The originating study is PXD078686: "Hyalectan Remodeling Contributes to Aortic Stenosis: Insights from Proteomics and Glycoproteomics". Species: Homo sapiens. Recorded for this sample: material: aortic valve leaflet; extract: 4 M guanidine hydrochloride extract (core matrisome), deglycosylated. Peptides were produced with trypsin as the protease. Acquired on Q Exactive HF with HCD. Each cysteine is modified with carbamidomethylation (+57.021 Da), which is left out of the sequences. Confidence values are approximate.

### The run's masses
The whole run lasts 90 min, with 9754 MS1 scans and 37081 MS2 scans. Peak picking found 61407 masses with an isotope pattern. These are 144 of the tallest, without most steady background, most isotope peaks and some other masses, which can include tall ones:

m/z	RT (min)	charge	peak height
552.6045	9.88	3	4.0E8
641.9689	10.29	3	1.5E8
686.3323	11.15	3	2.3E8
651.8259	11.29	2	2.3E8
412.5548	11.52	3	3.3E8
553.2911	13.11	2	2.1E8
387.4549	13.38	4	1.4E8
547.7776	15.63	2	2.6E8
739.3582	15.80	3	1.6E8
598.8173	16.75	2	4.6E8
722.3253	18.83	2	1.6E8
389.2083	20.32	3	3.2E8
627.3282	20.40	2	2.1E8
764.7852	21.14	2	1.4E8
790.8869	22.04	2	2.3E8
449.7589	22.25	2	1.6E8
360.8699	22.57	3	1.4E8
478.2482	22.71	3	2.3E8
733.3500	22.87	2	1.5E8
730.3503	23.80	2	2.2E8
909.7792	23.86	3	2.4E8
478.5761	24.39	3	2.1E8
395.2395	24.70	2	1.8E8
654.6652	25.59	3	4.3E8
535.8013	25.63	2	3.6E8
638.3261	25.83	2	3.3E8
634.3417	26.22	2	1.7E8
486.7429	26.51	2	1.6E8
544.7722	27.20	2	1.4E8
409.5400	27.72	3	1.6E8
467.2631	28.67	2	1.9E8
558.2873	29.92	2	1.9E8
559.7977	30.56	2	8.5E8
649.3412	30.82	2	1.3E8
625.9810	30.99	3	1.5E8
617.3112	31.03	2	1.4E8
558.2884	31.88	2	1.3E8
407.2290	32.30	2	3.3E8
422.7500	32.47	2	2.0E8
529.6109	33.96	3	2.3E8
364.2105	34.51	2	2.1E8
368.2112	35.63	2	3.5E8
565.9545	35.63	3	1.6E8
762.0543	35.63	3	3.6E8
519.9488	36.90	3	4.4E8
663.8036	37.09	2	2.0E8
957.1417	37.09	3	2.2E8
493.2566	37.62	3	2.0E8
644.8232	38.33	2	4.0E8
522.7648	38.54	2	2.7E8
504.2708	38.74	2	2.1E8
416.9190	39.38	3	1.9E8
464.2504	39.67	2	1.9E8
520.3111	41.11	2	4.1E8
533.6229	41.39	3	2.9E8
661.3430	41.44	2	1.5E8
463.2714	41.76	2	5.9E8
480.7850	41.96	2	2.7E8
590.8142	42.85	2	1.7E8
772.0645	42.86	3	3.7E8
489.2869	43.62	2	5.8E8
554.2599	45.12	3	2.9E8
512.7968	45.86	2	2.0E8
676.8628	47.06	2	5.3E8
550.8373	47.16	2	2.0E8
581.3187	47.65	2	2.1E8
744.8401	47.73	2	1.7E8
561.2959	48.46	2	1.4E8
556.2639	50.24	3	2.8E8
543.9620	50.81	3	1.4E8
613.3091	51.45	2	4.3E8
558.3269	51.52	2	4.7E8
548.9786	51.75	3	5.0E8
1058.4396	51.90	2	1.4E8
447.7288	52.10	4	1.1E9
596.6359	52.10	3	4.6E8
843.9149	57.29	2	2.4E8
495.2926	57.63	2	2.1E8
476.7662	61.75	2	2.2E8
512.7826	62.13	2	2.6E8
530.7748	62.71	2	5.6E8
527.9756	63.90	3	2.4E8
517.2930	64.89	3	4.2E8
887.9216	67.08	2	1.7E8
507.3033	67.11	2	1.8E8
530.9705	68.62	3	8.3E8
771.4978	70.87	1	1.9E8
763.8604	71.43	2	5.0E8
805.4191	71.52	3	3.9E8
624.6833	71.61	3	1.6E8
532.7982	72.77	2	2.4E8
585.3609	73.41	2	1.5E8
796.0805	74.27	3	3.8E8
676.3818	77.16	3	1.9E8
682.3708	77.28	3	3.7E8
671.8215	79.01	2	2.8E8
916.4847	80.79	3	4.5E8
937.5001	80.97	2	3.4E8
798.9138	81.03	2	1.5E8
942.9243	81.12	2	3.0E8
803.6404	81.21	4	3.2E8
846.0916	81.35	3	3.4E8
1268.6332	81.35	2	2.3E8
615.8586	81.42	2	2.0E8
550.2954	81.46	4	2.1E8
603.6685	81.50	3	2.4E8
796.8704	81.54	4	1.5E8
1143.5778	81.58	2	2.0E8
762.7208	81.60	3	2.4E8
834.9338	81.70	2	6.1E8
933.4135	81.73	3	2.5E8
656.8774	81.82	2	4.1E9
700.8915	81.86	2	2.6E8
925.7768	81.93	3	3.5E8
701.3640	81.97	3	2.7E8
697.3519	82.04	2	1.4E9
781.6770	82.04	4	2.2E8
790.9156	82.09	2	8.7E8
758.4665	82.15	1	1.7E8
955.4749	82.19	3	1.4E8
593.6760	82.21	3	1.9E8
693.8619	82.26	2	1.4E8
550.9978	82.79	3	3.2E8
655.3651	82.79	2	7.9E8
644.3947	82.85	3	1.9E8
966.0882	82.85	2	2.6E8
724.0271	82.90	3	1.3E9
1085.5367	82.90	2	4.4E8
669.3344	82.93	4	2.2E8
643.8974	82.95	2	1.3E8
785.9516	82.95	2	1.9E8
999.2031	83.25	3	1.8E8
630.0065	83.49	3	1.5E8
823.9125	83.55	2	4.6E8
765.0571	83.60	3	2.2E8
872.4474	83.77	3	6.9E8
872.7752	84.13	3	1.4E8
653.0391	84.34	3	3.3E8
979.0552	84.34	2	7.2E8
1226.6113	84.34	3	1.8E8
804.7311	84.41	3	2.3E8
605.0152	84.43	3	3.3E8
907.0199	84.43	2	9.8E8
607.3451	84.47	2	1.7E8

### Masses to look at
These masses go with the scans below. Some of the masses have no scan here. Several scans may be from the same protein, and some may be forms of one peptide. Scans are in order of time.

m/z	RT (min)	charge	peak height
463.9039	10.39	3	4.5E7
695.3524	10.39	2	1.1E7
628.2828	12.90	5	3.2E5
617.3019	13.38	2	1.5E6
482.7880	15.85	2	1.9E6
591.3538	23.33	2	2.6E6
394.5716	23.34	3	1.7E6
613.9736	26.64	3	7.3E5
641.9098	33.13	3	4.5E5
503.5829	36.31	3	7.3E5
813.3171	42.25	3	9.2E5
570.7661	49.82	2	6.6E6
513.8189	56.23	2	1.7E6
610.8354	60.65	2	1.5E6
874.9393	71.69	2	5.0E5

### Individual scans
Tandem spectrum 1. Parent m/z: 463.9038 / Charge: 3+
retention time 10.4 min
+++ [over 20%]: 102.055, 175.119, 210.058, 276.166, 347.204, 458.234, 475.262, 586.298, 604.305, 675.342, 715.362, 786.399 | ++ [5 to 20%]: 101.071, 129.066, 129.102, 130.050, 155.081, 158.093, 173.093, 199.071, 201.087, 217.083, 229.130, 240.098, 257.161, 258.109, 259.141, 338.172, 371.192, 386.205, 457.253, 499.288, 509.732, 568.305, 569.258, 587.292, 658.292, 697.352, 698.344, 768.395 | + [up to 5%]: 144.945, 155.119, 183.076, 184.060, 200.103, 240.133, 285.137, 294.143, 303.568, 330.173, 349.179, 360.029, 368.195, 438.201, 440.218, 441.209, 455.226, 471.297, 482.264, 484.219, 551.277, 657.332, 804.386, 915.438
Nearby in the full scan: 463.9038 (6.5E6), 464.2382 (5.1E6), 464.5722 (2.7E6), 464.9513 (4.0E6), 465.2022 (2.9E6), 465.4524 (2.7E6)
Best match: KQELSEAEQATR 99%
Peak labels: 101.071: immonium Q, 102.055: immonium E, 155.081: internal AT-H2O, 158.093: y1-NH3, 173.093: internal AT, 175.119: y1, 183.076: internal EA-H2O, 199.071: internal SE-H2O, 200.103: internal QA, 201.087: internal EA, 217.083: internal SE, 229.130: y4-H2O 2+, 240.098: internal QE-H2O, 240.133: b2-NH3, 257.161: b2, 258.109: internal QE, 259.141: y2-NH3, 276.166: y2, 294.143: y5-NH3 2+, 330.173: y3-NH3, 338.172: y6 2+, 347.204: y3, 349.179: b6-H2O 2+, 368.195: b3-H2O, 371.192: internal QEL, 386.205: b3, 457.253: y4-H2O, 475.262: y4, 482.264: b4-NH3, 499.288: b4, 568.305: b5-H2O, 586.298: y5-H2O, 604.305: y5, 657.332: y6-H2O, 675.342: y6, 697.352: b6-H2O, 715.362: b6, 768.395: b7-H2O, 786.399: b7, 804.386: y7, 915.438: b8

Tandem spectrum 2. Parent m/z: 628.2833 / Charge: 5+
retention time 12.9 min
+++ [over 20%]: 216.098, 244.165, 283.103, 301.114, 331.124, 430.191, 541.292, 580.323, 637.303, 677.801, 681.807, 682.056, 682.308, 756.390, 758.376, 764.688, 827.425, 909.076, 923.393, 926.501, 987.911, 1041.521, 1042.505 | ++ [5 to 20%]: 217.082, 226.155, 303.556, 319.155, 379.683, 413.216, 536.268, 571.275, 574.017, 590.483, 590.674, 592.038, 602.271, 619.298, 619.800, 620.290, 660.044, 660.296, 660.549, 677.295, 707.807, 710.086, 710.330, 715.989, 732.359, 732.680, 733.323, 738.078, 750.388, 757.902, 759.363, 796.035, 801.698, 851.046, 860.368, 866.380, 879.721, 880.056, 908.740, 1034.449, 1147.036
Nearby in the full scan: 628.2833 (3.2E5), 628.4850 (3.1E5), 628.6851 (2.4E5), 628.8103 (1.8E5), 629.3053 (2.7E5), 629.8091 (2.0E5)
Best match: N[+0.9840]GQISSEEPKQEEEREQGSDEISHHEK 80%
Peak labels: 283.103: b3-H2O, 301.114: b3, 319.155: y5 2+, 413.216: y3, 619.298: y5-H2O, 620.290: y5-NH3, 637.303: y5, 750.388: y6, 764.688: y19 3+, 879.721: y22 3+, 880.056: y22 3+ isotope, 908.740: y23 3+, 909.076: b24 3+

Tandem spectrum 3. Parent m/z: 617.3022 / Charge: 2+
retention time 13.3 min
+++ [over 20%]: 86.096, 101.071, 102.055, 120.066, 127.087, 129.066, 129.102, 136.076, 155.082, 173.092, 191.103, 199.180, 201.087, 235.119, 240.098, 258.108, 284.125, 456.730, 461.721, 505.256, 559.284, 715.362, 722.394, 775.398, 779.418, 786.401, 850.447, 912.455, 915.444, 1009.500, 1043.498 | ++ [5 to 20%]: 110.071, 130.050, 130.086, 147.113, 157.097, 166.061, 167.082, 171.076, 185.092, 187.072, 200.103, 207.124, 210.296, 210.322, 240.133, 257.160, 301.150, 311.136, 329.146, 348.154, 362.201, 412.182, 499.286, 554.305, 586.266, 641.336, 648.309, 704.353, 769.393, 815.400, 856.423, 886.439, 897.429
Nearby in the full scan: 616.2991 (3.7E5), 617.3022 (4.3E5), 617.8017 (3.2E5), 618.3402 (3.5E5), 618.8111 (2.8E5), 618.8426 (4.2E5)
Compared with scan 1, this peptide measures about 156.10 Da lighter. Shared peaks include scan 1's b2, b4, b6, b7 and b8. Shifted by that mass: scan 1's y2 to 120.066 (y1 here), y3 to 191.103 (y2 here).
Best match: KQELSEAEQAT 99%
Peak labels: 86.096: immonium L/I, 101.071: immonium Q, 102.055: y1-H2O, 120.066: y1, 173.092: y2-H2O, 191.103: y2, 240.133: b2-NH3, 257.160: b2, 301.150: y3-H2O, 311.136: internal AEQ-H2O, 329.146: internal AEQ, 499.286: b4, 715.362: b6, 786.401: b7, 897.429: b8-H2O, 915.444: b8, 1043.498: b9

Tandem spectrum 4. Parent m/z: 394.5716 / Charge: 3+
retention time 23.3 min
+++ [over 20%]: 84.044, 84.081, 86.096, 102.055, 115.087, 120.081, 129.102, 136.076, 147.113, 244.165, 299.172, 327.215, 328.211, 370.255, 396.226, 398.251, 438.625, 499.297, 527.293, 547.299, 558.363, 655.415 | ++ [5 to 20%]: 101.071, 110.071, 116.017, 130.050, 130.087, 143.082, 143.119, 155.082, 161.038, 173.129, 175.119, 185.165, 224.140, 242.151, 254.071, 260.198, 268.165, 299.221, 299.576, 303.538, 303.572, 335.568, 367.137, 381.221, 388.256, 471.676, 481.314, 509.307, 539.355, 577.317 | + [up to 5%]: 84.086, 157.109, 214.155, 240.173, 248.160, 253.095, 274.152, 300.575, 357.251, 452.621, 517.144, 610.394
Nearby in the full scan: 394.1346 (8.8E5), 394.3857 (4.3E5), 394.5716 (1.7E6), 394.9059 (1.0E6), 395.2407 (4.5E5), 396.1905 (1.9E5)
Best match: RAVAEPGIQLK 99%
Peak labels: 84.044: immonium E-H2O, 84.081: immonium K-NH3, 86.096: immonium L/I, 101.071: immonium Q, 102.055: immonium E, 129.102: y1-H2O, 130.087: y1-NH3, 147.113: y1, 242.151: internal AVA, 260.198: y2, 268.165: internal PGI, 299.172: internal GIQ, 299.221: a3, 327.215: b3, 328.211: y6 2+, 370.255: a4, 381.221: b4-NH3, 388.256: y3, 396.226: internal PGIQ, 398.251: b4, 499.297: a5, 509.307: internal PGIQL, 527.293: b5, 558.363: y5, 655.415: y6

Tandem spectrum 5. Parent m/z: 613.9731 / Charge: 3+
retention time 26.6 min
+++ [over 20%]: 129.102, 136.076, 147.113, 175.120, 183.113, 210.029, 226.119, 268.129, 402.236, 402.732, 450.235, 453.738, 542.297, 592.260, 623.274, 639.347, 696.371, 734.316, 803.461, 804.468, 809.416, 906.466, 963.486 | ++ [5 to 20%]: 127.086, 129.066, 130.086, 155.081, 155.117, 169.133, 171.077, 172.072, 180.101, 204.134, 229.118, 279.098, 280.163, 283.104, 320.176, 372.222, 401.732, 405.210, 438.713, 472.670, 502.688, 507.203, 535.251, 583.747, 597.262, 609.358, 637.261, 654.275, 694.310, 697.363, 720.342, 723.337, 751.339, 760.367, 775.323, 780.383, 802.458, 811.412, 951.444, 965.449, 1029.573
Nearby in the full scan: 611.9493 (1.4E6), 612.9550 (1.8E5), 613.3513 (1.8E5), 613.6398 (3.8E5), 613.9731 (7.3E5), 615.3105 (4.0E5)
Best match: VGPPGSNGNPGPP[+15.9949]GPPGPSGK 40%
Peak labels: 129.102: a2, 130.086: y1-NH3, 147.113: y1, 204.134: y2, 268.129: internal GPP[+15.9949], 320.176: y7 2+, 405.210: y9 2+, 453.738: y10 2+, 542.297: y6, 639.347: y7, 696.371: y8, 809.416: y9, 906.466: y10, 963.486: y11

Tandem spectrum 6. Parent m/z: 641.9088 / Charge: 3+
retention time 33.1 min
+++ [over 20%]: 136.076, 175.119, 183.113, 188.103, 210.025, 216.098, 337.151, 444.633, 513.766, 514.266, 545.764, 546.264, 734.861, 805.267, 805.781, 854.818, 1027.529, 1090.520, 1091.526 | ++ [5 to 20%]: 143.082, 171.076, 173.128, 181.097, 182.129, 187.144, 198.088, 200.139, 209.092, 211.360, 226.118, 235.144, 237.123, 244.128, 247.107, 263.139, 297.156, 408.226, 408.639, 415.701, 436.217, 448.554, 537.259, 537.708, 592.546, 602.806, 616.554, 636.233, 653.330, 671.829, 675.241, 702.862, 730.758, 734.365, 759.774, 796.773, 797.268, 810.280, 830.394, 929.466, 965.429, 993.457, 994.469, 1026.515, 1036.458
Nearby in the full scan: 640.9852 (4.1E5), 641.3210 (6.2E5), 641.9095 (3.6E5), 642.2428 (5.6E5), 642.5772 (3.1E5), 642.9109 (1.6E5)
Best match: NTVMECDACGMQQSVR plus a calcium ion in place of two protons (+37.947 Da), site not determined 40%
Peak labels: 175.119: y1, 188.103: a2, 198.088: b2-H2O, 216.098: b2, 297.156: b3-H2O, 636.233: parent-NH3 3+, 675.241: y11 2+, 730.758: y12-H2O 2+, 796.773: y13-NH3 2+, 797.268: y13-NH3 2+ isotope, 805.267: y13 2+, 854.818: y14 2+, 965.429: y8, 1036.458: y9

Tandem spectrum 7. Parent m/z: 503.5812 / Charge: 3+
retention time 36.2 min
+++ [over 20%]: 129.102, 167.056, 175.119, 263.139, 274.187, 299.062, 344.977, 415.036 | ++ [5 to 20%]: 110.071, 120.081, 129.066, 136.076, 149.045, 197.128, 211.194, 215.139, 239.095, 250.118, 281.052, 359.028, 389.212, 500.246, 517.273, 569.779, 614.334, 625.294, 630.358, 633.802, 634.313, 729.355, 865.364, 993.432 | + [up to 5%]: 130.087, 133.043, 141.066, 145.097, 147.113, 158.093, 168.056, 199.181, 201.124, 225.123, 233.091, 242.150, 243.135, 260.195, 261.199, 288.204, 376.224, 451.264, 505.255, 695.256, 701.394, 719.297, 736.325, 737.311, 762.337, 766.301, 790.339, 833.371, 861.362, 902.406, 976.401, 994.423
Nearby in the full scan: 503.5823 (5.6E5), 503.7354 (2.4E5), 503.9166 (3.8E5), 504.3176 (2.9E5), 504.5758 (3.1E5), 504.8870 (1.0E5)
Best match: ELQETNAALQDVR, carrying a sodium ion in place of a proton (+21.982 Da) at an undetermined site 90%
Peak labels: 158.093: y1-NH3, 175.119: y1, 215.139: a2, 225.123: b2-H2O, 243.135: b2, 274.187: y2, 389.212: y3, 500.246: y4-NH3, 517.273: y4, 569.779: y10 2+, 625.294: y11-NH3 2+, 630.358: y5, 633.802: y11 2+, 701.394: y6, 719.297: b6-H2O, 737.311: b6, 790.339: b7-H2O, 861.362: b8-H2O

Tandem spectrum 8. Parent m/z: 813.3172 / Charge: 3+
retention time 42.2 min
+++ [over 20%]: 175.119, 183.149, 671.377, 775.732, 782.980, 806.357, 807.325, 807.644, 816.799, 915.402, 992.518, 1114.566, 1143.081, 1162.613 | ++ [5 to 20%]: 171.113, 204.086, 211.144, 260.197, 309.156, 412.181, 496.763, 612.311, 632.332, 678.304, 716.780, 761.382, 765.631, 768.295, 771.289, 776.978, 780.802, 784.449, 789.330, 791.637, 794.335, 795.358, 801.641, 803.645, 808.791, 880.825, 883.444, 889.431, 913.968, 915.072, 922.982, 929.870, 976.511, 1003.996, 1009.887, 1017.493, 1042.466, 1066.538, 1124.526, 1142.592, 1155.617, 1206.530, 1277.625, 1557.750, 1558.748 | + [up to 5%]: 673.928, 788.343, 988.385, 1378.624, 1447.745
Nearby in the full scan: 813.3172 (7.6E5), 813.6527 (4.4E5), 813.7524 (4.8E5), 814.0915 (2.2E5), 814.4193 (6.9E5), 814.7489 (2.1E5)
Best match: GSFQCGPCQPGFVGDQASGCQR, carrying a calcium ion in place of two protons (+37.947 Da) at an undetermined site 40%
Peak labels: 175.119: y1, 678.304: y6, 788.343: y7-H2O, 789.330: y7-NH3, 806.357: y7, 807.325: parent-H2O 3+, 807.644: parent-NH3 3+, 929.870: y17 2+, 1009.887: y18 2+

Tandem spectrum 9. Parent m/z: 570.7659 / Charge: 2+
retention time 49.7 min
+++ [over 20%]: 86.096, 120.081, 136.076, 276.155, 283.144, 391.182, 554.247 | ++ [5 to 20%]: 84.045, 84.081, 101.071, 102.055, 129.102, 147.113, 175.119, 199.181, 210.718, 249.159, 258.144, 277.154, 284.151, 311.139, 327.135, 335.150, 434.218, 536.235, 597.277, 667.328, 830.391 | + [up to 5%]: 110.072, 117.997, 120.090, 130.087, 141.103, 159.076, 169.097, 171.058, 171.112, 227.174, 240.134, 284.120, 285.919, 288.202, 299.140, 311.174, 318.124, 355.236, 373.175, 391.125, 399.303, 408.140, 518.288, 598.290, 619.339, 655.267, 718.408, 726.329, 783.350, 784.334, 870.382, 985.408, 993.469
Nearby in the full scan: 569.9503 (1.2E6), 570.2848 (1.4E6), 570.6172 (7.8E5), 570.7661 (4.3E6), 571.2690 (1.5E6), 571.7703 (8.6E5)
Best match: FYYIYN[+0.9840]EK 99%
Peak labels: 84.045: immonium E-H2O, 84.081: immonium K-NH3, 86.096: immonium L/I, 102.055: immonium E, 120.081: immonium F, 129.102: y1-H2O, 130.087: y1-NH3, 136.076: immonium Y, 147.113: y1, 249.159: internal YI-CO, 258.144: y2-H2O, 276.155: y2, 277.154: internal YI, 283.144: a2, 299.140: internal YY-CO, 311.139: b2, 327.135: internal YY, 373.175: y3-H2O, 391.182: y3, 408.140: internal YN[+0.9840]E, 536.235: y4-H2O, 554.247: y4, 667.328: y5, 830.391: y6

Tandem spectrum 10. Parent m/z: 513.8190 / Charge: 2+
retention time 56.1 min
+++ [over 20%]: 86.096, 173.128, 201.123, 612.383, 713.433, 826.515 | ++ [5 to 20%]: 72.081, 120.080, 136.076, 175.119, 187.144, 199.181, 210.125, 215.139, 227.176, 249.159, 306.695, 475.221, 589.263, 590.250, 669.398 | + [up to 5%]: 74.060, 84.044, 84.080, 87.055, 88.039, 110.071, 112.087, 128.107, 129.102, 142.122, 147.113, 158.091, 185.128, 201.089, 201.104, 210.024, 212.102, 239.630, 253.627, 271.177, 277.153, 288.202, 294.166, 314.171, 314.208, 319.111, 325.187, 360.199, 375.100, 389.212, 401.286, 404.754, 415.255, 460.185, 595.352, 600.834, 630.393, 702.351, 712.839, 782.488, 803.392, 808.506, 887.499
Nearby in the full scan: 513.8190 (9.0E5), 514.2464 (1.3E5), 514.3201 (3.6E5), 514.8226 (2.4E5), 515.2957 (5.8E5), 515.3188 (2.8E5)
Best match: SIITPNILR 99%
Peak labels: 74.060: immonium T, 86.096: immonium L/I, 87.055: immonium N, 112.087: immonium R-NH3, 158.091: y1-NH3, 173.128: a2, 175.119: y1, 187.144: internal IT-CO, 199.181: internal II-CO, 201.123: b2, 212.102: internal PN, 215.139: internal IT, 227.176: internal II, 271.177: y2-NH3, 288.202: y2, 306.695: y5 2+, 314.208: b3, 325.187: internal PNI, 401.286: y3, 404.754: y7-H2O 2+, 415.255: b4, 595.352: y5-NH3, 612.383: y5, 713.433: y6, 808.506: y7-H2O, 826.515: y7

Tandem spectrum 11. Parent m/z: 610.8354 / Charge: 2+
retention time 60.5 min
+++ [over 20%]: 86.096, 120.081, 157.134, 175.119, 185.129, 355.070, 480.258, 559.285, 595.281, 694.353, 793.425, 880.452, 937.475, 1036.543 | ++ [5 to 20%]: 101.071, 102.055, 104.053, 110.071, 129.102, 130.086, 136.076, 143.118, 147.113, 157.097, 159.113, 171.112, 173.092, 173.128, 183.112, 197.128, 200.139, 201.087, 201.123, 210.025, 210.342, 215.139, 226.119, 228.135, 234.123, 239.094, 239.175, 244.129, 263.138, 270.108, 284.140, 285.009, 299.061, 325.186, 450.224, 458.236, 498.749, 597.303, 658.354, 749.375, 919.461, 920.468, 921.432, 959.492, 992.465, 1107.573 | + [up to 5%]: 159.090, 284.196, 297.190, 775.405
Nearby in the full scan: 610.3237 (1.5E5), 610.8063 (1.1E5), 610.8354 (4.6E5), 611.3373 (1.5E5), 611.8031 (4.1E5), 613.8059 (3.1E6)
Best match: LAVGSVVDSAFR 99%
Peak labels: 86.096: immonium L/I, 120.081: immonium F, 129.102: internal VG-CO, 143.118: internal AV-CO, 157.097: internal VG, 157.134: a2, 171.112: internal AV, 175.119: y1, 185.129: b2, 226.119: internal VGS-H2O, 228.135: internal AVG, 244.129: internal VGS, 284.196: b3, 480.258: y4, 595.281: y5, 694.353: y6, 775.405: y7-H2O, 793.425: y7, 880.452: y8, 919.461: y9-H2O, 937.475: y9, 1036.543: y10, 1107.573: y11

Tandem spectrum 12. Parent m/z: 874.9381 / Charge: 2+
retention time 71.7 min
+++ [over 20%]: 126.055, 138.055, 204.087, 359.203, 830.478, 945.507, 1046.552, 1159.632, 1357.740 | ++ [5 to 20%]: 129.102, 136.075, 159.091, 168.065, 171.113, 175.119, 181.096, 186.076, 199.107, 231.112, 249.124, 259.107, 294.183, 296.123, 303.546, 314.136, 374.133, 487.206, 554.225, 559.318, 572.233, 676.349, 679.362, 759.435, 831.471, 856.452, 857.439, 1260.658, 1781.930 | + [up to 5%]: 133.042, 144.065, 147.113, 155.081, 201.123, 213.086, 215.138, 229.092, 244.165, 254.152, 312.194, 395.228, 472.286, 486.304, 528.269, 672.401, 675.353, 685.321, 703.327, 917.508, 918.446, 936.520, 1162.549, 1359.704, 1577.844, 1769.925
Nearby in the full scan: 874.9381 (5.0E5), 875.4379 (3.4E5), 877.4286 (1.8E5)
Best match: EFDPTITDASLSLPSR 99%
Peak labels: 171.113: internal PT-CO, 175.119: y1, 181.096: internal PT-H2O, 199.107: internal PT, 201.123: internal SL, 213.086: internal DP, 215.138: internal TI, 249.124: a2, 259.107: b2-H2O, 294.183: internal PTI-H2O, 296.123: internal DPT-H2O, 312.194: internal PTI, 314.136: internal DPT, 359.203: y3, 374.133: b3-H2O, 472.286: y4, 528.269: internal PTITD, 559.318: y5, 572.233: b5-H2O, 672.401: y6, 679.362: y13 2+, 685.321: b6-H2O, 703.327: b6, 759.435: y7, 830.478: y8, 945.507: y9, 1046.552: y10, 1159.632: y11, 1260.658: y12, 1357.740: y13

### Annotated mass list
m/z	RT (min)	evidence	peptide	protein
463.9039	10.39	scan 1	KQELSEAEQATR	C3
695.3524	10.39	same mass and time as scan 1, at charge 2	KQELSEAEQATR	C3
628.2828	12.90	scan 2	N[+0.9840]GQISSEEPKQEEEREQGSDEISHHEK (uncertain)	CALD1, if the peptide is right
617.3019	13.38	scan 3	KQELSEAEQAT	C3
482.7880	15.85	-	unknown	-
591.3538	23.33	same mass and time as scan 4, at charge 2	RAVAEPGIQLK	COMP (or a close relative)
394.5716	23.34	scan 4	RAVAEPGIQLK	COMP (or a close relative)
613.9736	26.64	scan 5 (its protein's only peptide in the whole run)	VGPPGSNGNPGPP[+15.9949]GPPGPSGK (only a guess)	COL2A1, if the peptide is right (rests on one peptide)
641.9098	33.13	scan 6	NTVMECDACGMQQSVR, carrying a calcium ion in place of two protons (+37.947 Da) at an undetermined site (only a guess)	COMP, if the peptide is right
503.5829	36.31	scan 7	ELQETNAALQDVR plus a sodium ion in place of a proton (+21.982 Da), site not determined	COMP
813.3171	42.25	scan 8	GSFQCGPCQPGFVGDQASGCQR, carrying a calcium ion in place of two protons (+37.947 Da) at an undetermined site (only a guess)	COMP, if the peptide is right
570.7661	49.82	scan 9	FYYIYN[+0.9840]EK	C3
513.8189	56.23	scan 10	SIITPNILR	C3
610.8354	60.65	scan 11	LAVGSVVDSAFR	PODN
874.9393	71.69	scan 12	EFDPTITDASLSLPSR	CALD1

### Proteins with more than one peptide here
- Scans 1, 3, 9 and 10: 4 peptides of Complement C3 (C3, P01024). These scans cover residues 27-35, 242-249 and 428-439 of its 1663 residues.
- Scans 4 and 7: 2 peptides of Cartilage oligomeric matrix protein (COMP, P49747). These scans cover residues 37-49 and 628-638 of its 757 residues. 1 of the peptides could also come from a close relative. Scans 6 and 8 may belong here too.